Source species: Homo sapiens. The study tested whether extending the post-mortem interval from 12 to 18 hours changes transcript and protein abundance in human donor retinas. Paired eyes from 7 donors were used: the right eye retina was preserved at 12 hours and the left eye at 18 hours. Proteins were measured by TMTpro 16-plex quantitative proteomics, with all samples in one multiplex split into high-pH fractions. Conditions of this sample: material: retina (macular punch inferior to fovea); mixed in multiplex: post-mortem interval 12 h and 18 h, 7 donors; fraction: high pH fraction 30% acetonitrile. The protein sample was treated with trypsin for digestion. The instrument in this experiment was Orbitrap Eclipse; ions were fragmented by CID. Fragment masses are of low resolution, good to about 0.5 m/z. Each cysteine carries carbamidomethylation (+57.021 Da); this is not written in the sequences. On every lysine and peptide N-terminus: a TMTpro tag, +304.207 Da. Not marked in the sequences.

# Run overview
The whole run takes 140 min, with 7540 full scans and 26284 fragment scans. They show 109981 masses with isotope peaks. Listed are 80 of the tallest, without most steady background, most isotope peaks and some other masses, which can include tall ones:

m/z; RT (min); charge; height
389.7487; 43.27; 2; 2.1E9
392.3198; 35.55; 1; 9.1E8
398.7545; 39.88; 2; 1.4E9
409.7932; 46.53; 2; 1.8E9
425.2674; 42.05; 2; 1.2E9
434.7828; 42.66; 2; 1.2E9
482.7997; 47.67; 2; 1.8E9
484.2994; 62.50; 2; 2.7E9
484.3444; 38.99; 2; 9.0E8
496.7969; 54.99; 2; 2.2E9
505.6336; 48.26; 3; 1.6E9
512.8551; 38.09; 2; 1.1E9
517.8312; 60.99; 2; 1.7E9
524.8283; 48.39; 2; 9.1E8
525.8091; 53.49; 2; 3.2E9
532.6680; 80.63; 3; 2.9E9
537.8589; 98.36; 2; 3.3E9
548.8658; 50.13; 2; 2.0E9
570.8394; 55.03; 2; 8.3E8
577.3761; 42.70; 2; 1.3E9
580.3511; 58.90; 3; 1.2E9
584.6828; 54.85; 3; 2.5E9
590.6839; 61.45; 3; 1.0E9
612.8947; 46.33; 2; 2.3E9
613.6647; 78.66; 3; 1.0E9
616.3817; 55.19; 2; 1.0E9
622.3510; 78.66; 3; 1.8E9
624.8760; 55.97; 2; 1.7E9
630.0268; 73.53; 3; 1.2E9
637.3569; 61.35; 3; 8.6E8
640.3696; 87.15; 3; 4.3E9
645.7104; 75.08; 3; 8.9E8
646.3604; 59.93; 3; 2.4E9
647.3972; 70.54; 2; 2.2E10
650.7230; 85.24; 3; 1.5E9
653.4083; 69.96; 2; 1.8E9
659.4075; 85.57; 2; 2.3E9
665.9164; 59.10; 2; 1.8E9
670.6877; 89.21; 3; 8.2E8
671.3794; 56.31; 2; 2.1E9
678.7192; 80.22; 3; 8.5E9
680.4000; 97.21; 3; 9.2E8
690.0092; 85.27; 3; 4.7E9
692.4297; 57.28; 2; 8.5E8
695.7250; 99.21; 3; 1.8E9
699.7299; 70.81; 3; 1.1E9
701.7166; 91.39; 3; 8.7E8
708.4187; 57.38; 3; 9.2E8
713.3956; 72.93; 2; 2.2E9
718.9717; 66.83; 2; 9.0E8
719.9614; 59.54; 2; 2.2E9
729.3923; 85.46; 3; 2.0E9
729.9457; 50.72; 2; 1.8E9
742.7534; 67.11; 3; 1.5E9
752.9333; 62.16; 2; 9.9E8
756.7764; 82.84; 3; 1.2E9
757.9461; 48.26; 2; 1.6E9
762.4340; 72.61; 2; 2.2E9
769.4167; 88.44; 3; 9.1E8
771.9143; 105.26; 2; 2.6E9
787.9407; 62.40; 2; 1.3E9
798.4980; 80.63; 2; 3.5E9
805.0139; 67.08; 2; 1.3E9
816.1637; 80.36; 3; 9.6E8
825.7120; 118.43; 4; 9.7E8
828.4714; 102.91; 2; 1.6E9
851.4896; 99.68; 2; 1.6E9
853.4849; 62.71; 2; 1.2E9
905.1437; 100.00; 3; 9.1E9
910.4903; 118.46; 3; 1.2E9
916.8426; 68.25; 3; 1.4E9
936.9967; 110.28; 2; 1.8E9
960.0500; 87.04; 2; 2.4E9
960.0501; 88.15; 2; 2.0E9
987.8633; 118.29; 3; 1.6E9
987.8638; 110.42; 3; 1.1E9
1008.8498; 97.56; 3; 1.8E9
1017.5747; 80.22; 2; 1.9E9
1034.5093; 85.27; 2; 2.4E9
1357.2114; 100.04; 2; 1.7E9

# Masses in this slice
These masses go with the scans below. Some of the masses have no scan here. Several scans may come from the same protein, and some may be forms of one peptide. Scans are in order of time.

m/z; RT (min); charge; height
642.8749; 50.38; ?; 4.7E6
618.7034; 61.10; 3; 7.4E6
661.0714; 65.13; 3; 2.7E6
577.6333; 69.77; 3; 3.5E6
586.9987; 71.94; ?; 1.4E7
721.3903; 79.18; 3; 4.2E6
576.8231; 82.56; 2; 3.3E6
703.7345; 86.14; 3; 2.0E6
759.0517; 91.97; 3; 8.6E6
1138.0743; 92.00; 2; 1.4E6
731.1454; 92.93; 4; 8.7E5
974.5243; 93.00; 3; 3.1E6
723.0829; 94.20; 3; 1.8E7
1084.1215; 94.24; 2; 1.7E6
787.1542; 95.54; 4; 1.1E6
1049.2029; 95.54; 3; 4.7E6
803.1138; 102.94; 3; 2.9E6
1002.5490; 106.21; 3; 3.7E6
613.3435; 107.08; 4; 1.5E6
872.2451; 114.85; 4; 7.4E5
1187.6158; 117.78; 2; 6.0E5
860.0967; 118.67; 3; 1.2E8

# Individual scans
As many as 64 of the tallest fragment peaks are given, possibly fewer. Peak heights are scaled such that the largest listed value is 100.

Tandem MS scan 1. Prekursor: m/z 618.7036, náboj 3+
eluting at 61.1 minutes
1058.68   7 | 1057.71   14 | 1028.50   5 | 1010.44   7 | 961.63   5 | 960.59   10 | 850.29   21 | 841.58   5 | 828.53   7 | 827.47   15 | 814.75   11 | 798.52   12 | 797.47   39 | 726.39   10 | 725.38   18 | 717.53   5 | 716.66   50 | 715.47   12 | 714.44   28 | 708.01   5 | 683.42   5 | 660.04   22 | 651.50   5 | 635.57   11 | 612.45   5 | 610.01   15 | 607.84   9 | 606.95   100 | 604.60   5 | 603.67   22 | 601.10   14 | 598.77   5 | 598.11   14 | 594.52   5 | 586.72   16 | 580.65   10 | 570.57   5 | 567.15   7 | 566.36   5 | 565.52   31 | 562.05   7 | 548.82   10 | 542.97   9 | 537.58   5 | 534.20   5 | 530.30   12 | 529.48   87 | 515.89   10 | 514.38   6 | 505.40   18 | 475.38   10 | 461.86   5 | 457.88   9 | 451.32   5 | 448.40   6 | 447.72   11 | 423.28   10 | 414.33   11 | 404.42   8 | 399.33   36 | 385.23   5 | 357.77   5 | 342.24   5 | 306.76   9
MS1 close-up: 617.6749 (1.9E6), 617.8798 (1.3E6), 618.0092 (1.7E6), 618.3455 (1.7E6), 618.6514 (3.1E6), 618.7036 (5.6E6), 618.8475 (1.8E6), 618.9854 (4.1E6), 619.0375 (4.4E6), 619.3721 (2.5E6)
Ion assignments: 529.48 (y10 2+), 716.66 (b11 2+), 797.47 (b5), 399.33 (b5 2+), 660.04 (b10 2+), 603.67 (b9 2+), 850.29 (b14 2+), 586.72 (y11 2+), 1057.71 (y10), 798.52 (b5 isotope), 447.72 (b6 2+), 814.75 (b13 2+), 960.59 (y9), 423.28 (y4), 475.38 (b2), 306.76 (b3 2+), 1058.68 (y10 isotope), 342.24 (b4 2+), 612.45 (b3), 961.63 (y9 isotope), 683.42 (b4)
Call: AVHANPPTLLLPVAH
ID confidence: 0.99
From: Mannosyl-oligosaccharide glucosidase (MOGS, Q13724)

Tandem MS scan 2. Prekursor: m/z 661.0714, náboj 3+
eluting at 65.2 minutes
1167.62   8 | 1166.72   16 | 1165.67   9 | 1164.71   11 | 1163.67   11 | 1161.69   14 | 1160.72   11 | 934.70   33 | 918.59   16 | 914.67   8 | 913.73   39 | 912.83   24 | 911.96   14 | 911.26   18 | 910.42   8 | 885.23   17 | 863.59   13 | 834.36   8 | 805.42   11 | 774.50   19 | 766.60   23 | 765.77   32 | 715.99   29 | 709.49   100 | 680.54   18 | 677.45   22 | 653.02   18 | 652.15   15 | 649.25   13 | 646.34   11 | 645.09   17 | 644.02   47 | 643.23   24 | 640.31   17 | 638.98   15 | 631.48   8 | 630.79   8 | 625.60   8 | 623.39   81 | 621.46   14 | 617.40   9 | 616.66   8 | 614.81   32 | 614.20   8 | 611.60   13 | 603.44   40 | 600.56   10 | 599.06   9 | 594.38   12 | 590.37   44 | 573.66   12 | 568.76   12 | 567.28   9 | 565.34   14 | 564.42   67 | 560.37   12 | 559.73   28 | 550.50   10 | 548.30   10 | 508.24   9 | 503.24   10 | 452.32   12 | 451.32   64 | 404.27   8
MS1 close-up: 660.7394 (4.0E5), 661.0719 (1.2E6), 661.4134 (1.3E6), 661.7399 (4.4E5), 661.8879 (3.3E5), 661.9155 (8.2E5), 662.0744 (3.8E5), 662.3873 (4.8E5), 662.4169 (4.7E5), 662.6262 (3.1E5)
Ion assignments: 709.49 (b10 2+), 564.42 (y2), 451.32 (y1), 644.02 (b9-H2O 2+), 590.37 (b2), 603.44 (b8 2+), 765.77 (b11 2+ or y11-H2O 2+), 559.73 (b7 2+), 677.45 (y3), 774.50 (y11 2+ or b4-H2O), 653.02 (b9 2+), 638.98 (y9 2+), 565.34 (y2 isotope), 863.59 (y5), 452.32 (y1 isotope), 503.24 (b6 2+)
Call: ERDSNVLSVIIK
ID confidence: 0.99
From: Translation initiation factor IF-2, mitochondrial (MTIF2, P46199)

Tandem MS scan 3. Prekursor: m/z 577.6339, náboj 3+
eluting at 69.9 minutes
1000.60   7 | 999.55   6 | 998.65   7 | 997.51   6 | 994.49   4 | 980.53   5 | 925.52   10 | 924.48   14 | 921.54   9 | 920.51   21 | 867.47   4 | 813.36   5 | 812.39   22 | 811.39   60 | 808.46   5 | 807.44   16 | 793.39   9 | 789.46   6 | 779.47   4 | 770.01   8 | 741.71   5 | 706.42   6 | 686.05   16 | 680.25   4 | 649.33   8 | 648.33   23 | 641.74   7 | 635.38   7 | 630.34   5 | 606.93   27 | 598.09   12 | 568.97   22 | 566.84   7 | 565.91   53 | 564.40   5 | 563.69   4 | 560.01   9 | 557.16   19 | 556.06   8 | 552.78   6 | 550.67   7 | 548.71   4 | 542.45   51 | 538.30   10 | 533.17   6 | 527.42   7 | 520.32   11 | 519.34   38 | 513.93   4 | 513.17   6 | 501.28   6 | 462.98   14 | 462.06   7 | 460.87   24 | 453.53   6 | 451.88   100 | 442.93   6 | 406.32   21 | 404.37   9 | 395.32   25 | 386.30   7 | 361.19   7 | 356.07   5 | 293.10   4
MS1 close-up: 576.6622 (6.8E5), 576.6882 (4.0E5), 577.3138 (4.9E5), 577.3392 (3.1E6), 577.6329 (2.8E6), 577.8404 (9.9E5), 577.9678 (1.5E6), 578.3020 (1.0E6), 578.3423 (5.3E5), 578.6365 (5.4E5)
Ion assignments: 451.88 (b5-H2O 2+), 811.39 (y6), 542.45 (b6 2+), 519.34 (y4), 606.93 (b7 2+), 460.87 (b5 2+), 648.33 (y5), 812.39 (y6 isotope), 920.51 (b5), 406.32 (y6 2+), 807.44 (b4), 686.05 (b9 2+), 924.48 (y7), 462.98 (y7 2+), 598.09 (b7-H2O 2+), 520.32 (y4 isotope), 925.52 (y7 isotope), 793.39 (y6-H2O), 921.54 (b5 isotope), 404.37 (b4 2+), 649.33 (y5 isotope), 361.19 (y2), 635.38 (b8 2+), 706.42 (b3), 789.46 (b4-H2O), 501.28 (y4-H2O), 808.46 (b4 isotope), 630.34 (y5-H2O)
Call: WNTTLYEGTWR
ID confidence: 0.99
From: Calpain-1 catalytic subunit (CAPN1, P07384)

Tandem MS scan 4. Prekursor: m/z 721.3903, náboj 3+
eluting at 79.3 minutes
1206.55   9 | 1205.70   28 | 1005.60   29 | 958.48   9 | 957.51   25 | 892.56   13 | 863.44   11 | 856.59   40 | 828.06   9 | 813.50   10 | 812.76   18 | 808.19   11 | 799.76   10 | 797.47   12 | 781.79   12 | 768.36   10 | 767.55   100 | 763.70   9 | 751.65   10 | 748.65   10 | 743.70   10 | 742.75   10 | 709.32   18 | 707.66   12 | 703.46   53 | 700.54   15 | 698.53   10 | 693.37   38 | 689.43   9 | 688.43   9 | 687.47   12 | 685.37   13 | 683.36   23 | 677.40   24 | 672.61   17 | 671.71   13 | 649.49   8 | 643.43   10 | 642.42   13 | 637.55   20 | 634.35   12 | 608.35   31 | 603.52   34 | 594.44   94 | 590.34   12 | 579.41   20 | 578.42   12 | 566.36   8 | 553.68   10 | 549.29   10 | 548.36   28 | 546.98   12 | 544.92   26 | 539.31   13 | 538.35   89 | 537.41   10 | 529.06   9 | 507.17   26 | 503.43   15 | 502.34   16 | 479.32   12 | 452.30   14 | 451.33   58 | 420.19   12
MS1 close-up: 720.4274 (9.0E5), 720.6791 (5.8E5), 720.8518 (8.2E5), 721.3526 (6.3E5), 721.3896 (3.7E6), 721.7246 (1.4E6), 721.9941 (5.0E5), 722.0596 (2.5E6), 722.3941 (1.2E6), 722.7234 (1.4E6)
Ion assignments: 594.44 (b8-H2O 2+), 538.35 (y2), 451.33 (y1), 856.59 (b12 2+), 603.52 (b8 2+), 1005.60 (b6), 1205.70 (b8), 957.51 (y5), 683.36 (b9 2+ or y9-H2O 2+), 637.55 (y3), 579.41 (y7 2+), 452.30 (y1 isotope), 539.31 (y2 isotope), 892.56 (b5), 479.32 (y5 2+), 797.47 (y4), 958.48 (y5 isotope), 1206.55 (b8 isotope), 529.06 (y6 2+)
Call: EVMDLITVCCVSK
ID confidence: 0.99
From: Exportin-5 (XPO5, Q9HAV4)

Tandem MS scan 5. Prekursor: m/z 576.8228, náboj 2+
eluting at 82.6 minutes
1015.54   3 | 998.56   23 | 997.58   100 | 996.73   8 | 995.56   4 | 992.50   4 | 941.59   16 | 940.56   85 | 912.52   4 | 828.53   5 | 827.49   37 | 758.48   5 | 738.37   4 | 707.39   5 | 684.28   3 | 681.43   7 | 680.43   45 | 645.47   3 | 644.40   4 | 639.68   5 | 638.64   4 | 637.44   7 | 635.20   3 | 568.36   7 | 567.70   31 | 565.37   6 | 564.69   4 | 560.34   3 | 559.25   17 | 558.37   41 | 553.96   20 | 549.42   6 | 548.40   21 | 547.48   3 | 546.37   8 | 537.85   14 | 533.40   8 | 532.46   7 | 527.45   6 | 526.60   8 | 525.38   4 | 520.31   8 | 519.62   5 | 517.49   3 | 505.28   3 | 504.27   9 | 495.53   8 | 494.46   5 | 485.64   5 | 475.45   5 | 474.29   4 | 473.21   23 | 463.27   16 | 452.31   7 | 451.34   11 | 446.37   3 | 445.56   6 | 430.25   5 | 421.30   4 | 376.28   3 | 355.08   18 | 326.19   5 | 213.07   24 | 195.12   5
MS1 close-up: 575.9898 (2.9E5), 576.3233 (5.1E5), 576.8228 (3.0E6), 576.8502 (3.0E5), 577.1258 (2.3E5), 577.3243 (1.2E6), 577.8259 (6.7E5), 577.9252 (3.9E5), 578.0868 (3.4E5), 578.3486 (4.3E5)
Ion assignments: 997.58 (b6), 940.56 (b5), 680.43 (b3), 827.49 (b4), 567.70 (p-H2O 2+), 213.07 (y2), 998.56 (b6 isotope), 473.21 (y4), 941.59 (b5 isotope), 452.31 (b1), 681.43 (b3 isotope), 565.37 (b2), 195.12 (y2-H2O), 828.53 (b4 isotope), 326.19 (y3), 912.52 (a5), 474.29 (y4 isotope)
Call: FLDFIGH
ID confidence: 0.99
From: Phosphatidylinositol 5-phosphate 4-kinase type-2 alpha (PIP4K2A, P48426)

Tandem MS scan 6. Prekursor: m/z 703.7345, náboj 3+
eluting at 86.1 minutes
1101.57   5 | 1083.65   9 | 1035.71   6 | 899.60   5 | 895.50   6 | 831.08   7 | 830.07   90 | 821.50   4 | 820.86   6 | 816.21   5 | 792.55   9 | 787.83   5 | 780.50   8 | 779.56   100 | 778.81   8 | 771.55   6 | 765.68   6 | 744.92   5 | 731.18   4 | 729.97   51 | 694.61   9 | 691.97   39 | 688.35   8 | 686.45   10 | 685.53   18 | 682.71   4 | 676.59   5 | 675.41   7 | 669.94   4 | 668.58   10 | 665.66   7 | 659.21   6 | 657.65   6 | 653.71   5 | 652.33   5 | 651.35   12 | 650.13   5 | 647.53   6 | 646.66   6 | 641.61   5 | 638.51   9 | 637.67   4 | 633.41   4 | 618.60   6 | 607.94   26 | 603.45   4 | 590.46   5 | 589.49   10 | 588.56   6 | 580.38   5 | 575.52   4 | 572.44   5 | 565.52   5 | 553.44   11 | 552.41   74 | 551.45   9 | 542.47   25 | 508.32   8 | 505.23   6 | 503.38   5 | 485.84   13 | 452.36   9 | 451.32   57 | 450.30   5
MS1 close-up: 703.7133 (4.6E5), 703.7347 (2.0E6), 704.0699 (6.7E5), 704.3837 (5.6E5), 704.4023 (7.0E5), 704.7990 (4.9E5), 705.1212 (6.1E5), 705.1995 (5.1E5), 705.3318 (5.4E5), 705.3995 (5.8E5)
Ion assignments: 779.56 (b11 2+), 830.07 (b12 2+), 552.41 (y2), 451.32 (y1), 729.97 (b10 2+), 607.94 (b8 2+), 542.47 (b7 2+), 485.84 (b6 2+), 651.35 (y3), 553.44 (y2 isotope), 1083.65 (b7), 452.36 (y1 isotope), 780.50 (y4), 771.55 (b4), 895.50 (y5), 899.60 (b5), 652.33 (y3 isotope), 633.41 (y3-H2O), 669.94 (y9 2+)
Call: PQQIQALMDEVTK
ID confidence: 0.99
From: Methionine--tRNA ligase, cytoplasmic (MARS1, P56192)

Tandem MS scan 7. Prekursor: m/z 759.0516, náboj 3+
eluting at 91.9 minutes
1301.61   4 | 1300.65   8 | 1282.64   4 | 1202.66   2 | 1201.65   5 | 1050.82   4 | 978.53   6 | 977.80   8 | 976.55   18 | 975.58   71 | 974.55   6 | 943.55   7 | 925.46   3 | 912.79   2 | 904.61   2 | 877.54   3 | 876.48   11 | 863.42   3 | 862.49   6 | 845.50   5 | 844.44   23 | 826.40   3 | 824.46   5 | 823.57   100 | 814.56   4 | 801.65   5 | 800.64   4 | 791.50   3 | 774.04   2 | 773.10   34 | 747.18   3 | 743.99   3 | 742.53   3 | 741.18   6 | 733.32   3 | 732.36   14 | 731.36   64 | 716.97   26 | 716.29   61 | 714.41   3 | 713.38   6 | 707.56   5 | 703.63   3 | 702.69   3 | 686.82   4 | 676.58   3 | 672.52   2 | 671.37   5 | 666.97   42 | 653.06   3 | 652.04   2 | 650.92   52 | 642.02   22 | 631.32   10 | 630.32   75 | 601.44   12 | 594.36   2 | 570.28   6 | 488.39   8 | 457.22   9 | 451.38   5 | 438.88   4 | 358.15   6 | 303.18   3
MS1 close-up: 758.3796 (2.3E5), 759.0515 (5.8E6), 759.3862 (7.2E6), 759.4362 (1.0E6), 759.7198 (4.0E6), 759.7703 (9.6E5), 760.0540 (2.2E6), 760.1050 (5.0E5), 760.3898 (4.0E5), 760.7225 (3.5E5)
Ion assignments: 823.57 (b12 2+), 630.32 (y5), 975.58 (b6), 731.36 (y6), 716.29 (b10 2+), 650.92 (y11 2+), 666.97 (b9 2+), 773.10 (b11 2+), 844.44 (y7), 642.02 (y11-H2O 2+), 976.55 (b6 isotope), 732.36 (y6 isotope), 601.44 (b8 2+), 876.48 (b5), 631.32 (y5 isotope), 1300.65 (y11), 943.55 (y8), 845.50 (y7 isotope), 1201.65 (b8), 1282.64 (y11-H2O), 1301.61 (y11 isotope), 826.40 (y7-H2O), 303.18 (y2), 925.46 (y8-H2O), 877.54 (b5 isotope), 1202.66 (b8 isotope)
Call: FFGGYVPEMVLTPDDQR
ID confidence: 0.99
From: Methionine--tRNA ligase, cytoplasmic (MARS1, P56192)

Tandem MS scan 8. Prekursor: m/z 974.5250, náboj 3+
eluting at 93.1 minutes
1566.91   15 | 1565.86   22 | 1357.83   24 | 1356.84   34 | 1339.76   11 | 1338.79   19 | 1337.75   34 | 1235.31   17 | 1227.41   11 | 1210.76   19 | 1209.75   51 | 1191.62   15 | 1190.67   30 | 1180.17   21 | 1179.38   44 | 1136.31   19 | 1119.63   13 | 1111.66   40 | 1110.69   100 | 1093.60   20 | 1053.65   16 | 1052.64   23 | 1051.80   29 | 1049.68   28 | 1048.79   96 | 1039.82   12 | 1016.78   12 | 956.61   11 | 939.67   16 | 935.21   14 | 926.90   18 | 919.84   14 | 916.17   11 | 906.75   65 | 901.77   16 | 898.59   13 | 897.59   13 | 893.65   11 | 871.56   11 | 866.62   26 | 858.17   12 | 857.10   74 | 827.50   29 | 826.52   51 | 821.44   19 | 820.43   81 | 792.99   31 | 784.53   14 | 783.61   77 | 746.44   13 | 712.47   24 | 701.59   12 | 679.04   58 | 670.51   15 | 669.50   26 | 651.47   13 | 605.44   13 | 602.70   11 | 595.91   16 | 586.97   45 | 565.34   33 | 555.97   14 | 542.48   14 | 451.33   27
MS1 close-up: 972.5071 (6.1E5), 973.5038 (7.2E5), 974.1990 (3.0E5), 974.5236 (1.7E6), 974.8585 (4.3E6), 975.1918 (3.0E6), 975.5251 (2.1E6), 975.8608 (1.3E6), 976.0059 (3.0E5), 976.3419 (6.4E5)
Ion assignments: 1110.69 (y7), 1048.79 (b17 2+), 820.43 (b5), 783.61 (b12 2+), 857.10 (b13 2+), 906.75 (b14 2+), 679.04 (y9 2+), 826.52 (y4), 1209.75 (y8), 1179.38 (b19 2+), 1111.66 (y7 isotope), 1337.75 (b10), 1356.84 (y9), 565.34 (y2), 792.99 (y11 2+), 1190.67 (b9), 1051.80 (y16 2+), 827.50 (y4 isotope), 451.33 (y1), 866.62 (y12 2+), 669.50 (b10 2+), 712.47 (y3), 1357.83 (y9 isotope), 1565.86 (b12), 1093.60 (y7-NH3), 1210.76 (y8 isotope), 821.44 (b5 isotope), 939.67 (y5), 1053.65 (y6), 1566.91 (b12 isotope), 1191.62 (b9 isotope), 555.97 (y7 2+), 935.21 (b15 2+), 605.44 (y8 2+), 897.59 (b14-H2O 2+), 1119.63 (b8), 1039.82 (b17-H2O 2+)
Call: VEGTEPTTAFN[+0.9840]LFVGNLNFNK
ID confidence: 0.95
From: Nucleolin (NCL, P19338)

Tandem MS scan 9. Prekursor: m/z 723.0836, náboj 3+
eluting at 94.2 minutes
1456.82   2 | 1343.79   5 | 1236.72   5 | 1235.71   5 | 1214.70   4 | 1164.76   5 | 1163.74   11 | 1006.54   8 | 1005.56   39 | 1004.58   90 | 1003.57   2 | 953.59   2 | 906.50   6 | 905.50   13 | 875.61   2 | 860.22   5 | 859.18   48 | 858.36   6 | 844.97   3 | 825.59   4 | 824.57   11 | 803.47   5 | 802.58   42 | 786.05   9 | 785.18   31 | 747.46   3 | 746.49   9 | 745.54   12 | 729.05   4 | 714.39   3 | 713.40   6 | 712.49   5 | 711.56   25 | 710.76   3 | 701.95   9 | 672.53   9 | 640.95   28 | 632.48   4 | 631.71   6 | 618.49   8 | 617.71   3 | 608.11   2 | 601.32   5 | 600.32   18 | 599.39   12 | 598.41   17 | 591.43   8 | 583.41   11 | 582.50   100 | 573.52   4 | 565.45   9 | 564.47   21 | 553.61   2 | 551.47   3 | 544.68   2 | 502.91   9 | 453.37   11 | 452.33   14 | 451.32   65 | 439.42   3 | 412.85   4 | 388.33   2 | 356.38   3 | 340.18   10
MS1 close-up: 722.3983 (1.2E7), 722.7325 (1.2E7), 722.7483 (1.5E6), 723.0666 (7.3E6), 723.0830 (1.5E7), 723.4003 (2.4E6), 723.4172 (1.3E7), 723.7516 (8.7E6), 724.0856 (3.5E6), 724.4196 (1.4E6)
Ion assignments: 582.50 (y7 2+), 1004.58 (b6), 451.32 (y1), 859.18 (b12 2+), 802.58 (b11 2+), 1005.56 (b6 isotope), 711.56 (y3), 564.47 (y2), 452.33 (y1 isotope), 905.50 (b5), 1163.74 (y7), 824.57 (y4), 565.45 (y2 isotope), 502.91 (b6 2+), 672.53 (b9 2+), 906.50 (b5 isotope), 1164.76 (y7 isotope), 1343.79 (b9), 712.49 (y3 isotope), 573.52 (y7-H2O 2+), 729.05 (b10 2+), 1214.70 (b8), 825.59 (y4 isotope), 412.85 (y4 2+), 551.47 (b7 2+), 356.38 (y3 2+), 1456.82 (b10), 953.59 (y5), 608.11 (b8 2+), 875.61 (y12 2+)
Call: LDEGWVPLEIM[+15.9949]IK
ID confidence: 0.99
From: Lupus La protein (SSB, P05455)

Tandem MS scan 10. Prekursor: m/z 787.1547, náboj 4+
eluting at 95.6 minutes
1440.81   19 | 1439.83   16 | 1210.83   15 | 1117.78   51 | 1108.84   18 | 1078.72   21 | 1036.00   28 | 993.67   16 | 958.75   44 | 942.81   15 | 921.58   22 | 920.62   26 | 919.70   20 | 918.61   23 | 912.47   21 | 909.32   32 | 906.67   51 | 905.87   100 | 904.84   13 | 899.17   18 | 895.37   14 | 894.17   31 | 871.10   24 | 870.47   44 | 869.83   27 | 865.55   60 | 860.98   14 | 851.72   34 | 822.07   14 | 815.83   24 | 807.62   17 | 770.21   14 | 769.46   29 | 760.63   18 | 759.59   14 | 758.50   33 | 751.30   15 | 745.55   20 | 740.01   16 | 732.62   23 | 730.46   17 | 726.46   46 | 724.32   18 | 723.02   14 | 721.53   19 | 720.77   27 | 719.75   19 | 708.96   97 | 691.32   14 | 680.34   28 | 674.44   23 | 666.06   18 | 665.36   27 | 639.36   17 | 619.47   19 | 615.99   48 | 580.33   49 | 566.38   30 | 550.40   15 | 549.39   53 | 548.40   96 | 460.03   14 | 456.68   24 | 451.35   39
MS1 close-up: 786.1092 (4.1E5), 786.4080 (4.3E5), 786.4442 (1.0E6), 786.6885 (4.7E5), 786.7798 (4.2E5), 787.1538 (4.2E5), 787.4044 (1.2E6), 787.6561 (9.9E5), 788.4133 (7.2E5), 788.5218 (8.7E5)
Ion assignments: 708.96 (y9 2+), 548.40 (a3), 865.55 (b14 2+), 1117.78 (b19 2+), 726.46 (y3), 958.75 (y13 2+), 451.35 (y1), 851.72 (y11 2+), 758.50 (y10 2+), 909.32 (y12 2+), 894.17 (b15 2+), 566.38 (y2), 1036.00 (b18 2+), 680.34 (y8 2+), 665.36 (b11 2+), 815.83 (b13 2+), 912.47 (y4), 1108.84 (b19-H2O 2+), 1210.83 (b20 2+), 723.02 (b12 2+)
Call: TGLSNPDGLAVDWVGGNLYWCDK
ID confidence: 0.99
From: Prolow-density lipoprotein receptor-related protein 1 (LRP1, Q07954)

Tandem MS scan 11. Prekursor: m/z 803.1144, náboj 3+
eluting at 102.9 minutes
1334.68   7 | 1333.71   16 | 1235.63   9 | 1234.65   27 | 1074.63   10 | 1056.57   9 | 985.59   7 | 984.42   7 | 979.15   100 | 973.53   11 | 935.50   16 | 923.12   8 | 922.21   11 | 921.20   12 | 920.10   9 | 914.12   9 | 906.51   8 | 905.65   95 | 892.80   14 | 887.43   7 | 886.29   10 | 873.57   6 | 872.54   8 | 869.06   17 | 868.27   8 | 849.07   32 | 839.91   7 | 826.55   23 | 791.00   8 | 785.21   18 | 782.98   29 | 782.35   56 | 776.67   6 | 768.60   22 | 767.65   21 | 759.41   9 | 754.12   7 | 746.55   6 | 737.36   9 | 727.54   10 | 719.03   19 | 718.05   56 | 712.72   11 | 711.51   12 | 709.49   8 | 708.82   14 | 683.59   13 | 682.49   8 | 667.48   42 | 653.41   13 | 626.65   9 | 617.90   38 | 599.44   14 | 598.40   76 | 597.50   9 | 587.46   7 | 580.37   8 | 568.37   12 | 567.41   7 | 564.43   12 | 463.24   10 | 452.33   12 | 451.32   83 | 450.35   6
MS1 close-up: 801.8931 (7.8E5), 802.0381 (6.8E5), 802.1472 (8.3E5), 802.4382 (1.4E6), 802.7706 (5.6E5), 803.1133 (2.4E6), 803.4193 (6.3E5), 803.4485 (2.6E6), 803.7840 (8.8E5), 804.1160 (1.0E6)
Ion assignments: 979.15 (b15 2+), 905.65 (b14 2+), 451.32 (y1), 598.40 (y2), 718.05 (b11 2+), 782.35 (b12-H2O 2+), 667.48 (b10 2+), 617.90 (b9 2+), 849.07 (b13 2+), 1234.65 (b9), 826.55 (y4), 935.50 (a6), 1333.71 (b10), 599.44 (y2 isotope), 711.51 (y3), 568.37 (b8 2+), 452.33 (y1 isotope), 973.53 (y5), 1074.63 (y6), 1235.63 (b9 isotope), 1056.57 (y6-H2O), 580.37 (y2-H2O), 587.46 (y7 2+), 1334.68 (b10 isotope), 839.91 (b13-H2O 2+)
Call: TLDTDLDGVVTFDLFK
ID confidence: 0.99
From: Calpain-1 catalytic subunit (CAPN1, P07384)

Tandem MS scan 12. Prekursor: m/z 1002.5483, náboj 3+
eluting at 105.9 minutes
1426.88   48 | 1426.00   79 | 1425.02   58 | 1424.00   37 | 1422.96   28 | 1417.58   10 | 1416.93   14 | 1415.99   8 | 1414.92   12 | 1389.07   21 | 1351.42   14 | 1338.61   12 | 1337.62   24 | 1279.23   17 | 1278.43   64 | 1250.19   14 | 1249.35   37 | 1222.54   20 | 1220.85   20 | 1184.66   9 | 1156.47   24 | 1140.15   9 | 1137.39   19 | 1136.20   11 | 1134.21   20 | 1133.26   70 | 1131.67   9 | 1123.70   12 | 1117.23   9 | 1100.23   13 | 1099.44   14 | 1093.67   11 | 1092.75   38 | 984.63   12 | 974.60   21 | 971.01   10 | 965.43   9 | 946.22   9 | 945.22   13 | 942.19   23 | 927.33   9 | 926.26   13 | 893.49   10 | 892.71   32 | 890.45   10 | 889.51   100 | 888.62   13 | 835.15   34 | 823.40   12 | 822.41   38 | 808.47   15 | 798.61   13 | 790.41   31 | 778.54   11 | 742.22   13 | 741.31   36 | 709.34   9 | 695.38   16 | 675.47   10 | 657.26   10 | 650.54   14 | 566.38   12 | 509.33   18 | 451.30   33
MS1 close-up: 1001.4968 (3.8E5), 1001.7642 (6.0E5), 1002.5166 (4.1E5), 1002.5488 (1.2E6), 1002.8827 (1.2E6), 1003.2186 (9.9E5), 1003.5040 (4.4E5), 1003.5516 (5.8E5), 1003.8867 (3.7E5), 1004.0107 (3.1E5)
Ion assignments: 1278.43 (b17 2+), 1092.75 (y13 2+), 822.41 (b5), 1249.35 (y16 2+), 835.15 (y8 2+), 451.30 (y1), 892.71 (y9 2+), 1337.62 (b10), 1156.47 (b15 2+), 942.19 (b12 2+), 1222.54 (b9), 1220.85 (b16 2+), 509.33 (b2), 695.38 (y3), 808.47 (y4), 1099.44 (b14 2+), 823.40 (b5 isotope), 1123.70 (y6), 1338.61 (b10 isotope), 566.38 (y2), 778.54 (y7 2+)
Call: GFPTDATLDDIKEWLEDK
ID confidence: 0.99
From: Lupus La protein (SSB, P05455)

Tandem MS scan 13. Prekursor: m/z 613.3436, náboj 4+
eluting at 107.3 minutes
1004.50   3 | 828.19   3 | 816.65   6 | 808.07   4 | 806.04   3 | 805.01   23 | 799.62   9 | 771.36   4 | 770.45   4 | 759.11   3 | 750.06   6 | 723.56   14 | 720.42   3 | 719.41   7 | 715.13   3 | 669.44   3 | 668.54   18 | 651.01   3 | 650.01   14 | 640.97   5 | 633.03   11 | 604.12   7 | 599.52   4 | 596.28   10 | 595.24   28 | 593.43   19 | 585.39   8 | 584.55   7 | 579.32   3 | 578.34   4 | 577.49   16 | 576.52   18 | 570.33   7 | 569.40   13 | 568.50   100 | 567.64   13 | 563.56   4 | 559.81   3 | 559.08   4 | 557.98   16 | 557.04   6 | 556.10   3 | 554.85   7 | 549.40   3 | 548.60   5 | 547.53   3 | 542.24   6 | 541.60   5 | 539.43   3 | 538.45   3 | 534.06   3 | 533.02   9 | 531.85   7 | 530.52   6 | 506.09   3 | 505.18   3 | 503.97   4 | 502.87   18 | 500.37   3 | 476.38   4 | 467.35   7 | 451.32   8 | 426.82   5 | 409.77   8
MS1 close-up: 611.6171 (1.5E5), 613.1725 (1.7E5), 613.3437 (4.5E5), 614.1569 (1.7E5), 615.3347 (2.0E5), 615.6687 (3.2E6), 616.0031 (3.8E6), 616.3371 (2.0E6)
Ion assignments: 593.43 (y8 2+), 576.52 (b8 2+ or a3), 668.54 (b10 2+), 557.98 (y7 2+), 723.56 (y10 2+), 650.01 (y9 2+), 633.03 (b9 2+), 799.62 (b12 2+), 451.32 (y1), 719.41 (b4), 1004.50 (b7), 720.42 (b4 isotope)
Call: VLSDVDAFIAYVGTDQK via the M+1 peak
ID confidence: 0.99
From: Exportin-5 (XPO5, Q9HAV4)

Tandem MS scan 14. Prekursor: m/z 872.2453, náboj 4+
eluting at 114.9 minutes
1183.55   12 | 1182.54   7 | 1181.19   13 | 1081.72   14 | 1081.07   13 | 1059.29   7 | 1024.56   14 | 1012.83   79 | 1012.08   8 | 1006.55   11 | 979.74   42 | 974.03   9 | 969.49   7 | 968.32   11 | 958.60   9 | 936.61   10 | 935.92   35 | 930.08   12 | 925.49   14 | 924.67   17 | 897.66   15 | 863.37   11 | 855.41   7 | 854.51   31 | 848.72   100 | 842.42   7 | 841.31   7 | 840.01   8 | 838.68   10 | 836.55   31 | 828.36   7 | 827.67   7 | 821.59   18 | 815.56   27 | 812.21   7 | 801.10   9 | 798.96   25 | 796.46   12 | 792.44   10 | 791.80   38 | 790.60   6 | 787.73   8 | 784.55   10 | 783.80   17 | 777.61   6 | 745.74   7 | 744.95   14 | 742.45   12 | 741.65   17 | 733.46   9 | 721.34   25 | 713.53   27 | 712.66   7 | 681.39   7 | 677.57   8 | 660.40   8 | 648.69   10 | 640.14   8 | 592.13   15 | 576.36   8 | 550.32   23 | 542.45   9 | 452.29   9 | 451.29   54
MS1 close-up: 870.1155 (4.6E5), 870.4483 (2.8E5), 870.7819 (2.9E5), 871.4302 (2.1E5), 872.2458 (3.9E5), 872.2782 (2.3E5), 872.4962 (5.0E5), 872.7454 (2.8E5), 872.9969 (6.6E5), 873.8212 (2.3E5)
Ion assignments: 451.29 (y1), 550.32 (y2), 924.67 (b12 2+), 1024.56 (y6), 1081.07 (b15 2+), 1181.19 (b17 2+), 796.46 (y4), 968.32 (b13 2+), 1006.55 (y6-H2O), 452.29 (y1 isotope), 733.46 (b8 2+), 576.36 (b5 2+), 681.39 (y3), 790.60 (b2-H2O)
Call: KAETIQADTPALSLIAETVEDMVK
ID confidence: 0.99
From: Mediator of RNA polymerase II transcription subunit 1 (MED1, Q15648)

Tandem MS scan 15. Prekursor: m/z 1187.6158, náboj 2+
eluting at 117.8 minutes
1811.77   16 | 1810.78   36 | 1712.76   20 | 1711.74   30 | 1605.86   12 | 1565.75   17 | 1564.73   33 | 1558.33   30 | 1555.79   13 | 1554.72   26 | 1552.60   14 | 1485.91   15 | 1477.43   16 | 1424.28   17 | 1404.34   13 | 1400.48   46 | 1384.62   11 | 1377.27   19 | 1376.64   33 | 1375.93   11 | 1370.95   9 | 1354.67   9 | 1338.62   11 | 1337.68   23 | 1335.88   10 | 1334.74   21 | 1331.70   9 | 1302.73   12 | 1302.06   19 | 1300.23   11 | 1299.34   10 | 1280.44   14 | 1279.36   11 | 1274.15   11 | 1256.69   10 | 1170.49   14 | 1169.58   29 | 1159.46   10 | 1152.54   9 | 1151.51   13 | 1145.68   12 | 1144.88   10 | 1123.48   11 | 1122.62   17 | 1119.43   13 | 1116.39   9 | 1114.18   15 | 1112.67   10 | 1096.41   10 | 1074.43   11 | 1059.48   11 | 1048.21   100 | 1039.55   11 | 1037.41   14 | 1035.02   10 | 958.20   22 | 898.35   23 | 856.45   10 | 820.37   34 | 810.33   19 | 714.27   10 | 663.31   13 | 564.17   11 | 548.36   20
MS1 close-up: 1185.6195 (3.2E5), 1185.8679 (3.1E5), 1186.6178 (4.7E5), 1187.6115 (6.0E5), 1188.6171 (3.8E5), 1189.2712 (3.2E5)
Against scan 8, this peptide measures about 547.34 Da lighter. The peaks in common include that scan's b5, b8 and b10.
Ion assignments: 1810.78 (b14), 820.37 (b5), 1564.73 (b12), 1711.74 (b13), 1554.72 (y14), 1337.68 (b10), 1712.76 (b13 isotope), 810.33 (y7), 1565.75 (b12 isotope), 1811.77 (b14 isotope), 1037.41 (y9), 663.31 (y6), 1555.79 (y14 isotope), 1119.43 (b8), 564.17 (y5)
Call: VEGTEPTTAFNLFVGNLNF
ID confidence: 0.80
From: Nucleolin (NCL, P19338), if the peptide is right

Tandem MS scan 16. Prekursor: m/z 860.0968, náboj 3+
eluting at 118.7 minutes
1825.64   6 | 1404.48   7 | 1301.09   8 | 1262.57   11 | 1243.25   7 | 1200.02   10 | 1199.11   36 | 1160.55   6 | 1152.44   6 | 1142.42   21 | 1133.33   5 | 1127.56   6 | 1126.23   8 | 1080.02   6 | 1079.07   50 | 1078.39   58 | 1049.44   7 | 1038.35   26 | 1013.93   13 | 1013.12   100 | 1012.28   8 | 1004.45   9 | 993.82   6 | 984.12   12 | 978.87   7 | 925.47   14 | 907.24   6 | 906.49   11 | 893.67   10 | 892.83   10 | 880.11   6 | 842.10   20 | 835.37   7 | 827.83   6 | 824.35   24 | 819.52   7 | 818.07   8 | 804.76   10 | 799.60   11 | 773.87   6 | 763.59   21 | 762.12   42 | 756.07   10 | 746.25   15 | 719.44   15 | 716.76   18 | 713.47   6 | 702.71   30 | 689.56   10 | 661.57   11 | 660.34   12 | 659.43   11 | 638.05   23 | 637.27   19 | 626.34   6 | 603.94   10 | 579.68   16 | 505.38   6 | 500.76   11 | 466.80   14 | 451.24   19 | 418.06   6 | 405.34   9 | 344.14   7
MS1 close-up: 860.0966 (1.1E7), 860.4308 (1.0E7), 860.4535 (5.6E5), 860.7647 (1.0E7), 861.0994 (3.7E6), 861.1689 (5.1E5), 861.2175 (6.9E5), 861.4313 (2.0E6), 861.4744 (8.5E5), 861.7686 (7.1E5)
Ion assignments: 1013.12 (b15 2+), 1078.39 (b16 2+), 1199.11 (b18 2+), 702.71 (b10 2+), 1142.42 (b17 2+), 637.27 (b9 2+), 746.25 (b11 2+), 466.80 (b6 2+), 906.49 (y7-H2O), 892.83 (b13 2+), 689.56 (b4), 405.34 (y3-H2O), 827.83 (b12 2+)
Call: GVDLDQLLDMSYEQLMQLY
ID confidence: 0.60
From: Small ribosomal subunit protein uS19 (RPS15, P62841), if the peptide is right

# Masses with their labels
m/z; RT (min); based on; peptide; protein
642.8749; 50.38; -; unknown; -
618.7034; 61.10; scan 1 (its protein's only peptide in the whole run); AVHANPPTLLLPVAH; MOGS (rests on one peptide)
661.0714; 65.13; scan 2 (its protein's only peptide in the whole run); ERDSNVLSVIIK; MTIF2 (rests on one peptide)
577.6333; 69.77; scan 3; WNTTLYEGTWR; CAPN1
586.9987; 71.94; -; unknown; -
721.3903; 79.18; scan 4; EVMDLITVCCVSK; XPO5
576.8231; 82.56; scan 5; FLDFIGH; PIP4K2A
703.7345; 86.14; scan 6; PQQIQALMDEVTK; MARS1
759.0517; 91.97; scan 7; FFGGYVPEMVLTPDDQR; MARS1
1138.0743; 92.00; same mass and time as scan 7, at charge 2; FFGGYVPEMVLTPDDQR; MARS1
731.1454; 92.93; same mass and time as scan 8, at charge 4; VEGTEPTTAFN[+0.9840]LFVGNLNFNK; NCL
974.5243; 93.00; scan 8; VEGTEPTTAFN[+0.9840]LFVGNLNFNK; NCL
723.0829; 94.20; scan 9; LDEGWVPLEIM[+15.9949]IK; SSB
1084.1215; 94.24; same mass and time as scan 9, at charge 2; LDEGWVPLEIM[+15.9949]IK; SSB
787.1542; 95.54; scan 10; TGLSNPDGLAVDWVGGNLYWCDK; LRP1
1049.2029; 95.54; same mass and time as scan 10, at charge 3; TGLSNPDGLAVDWVGGNLYWCDK; LRP1
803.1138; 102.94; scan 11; TLDTDLDGVVTFDLFK; CAPN1
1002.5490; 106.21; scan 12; GFPTDATLDDIKEWLEDK; SSB
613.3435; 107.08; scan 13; VLSDVDAFIAYVGTDQK via the M+1 peak; XPO5
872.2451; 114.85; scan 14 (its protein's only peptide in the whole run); KAETIQADTPALSLIAETVEDMVK; MED1 (rests on one peptide)
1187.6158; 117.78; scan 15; VEGTEPTTAFNLFVGNLNF (uncertain); NCL, if the peptide is right
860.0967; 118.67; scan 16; GVDLDQLLDMSYEQLMQLY (uncertain); RPS15, if the peptide is right

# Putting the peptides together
- Scans 3 and 11: 2 peptides of Calpain-1 catalytic subunit (CAPN1, P07384). These scans cover residues 366-376 and 691-706 of its 714 residues.
- Scans 4 and 13: 2 peptides of Exportin-5 (XPO5, Q9HAV4). These scans cover residues 688-704 and 968-980 of its 1204 residues.
- Scans 6 and 7: 2 peptides of Methionine--tRNA ligase, cytoplasmic (MARS1, P56192). These scans cover residues 664-680 and 839-851 of its 900 residues.
- Scans 9 and 12: 2 peptides of Lupus La protein (SSB, P05455). These scans cover residues 42-54 and 117-134 of its 408 residues.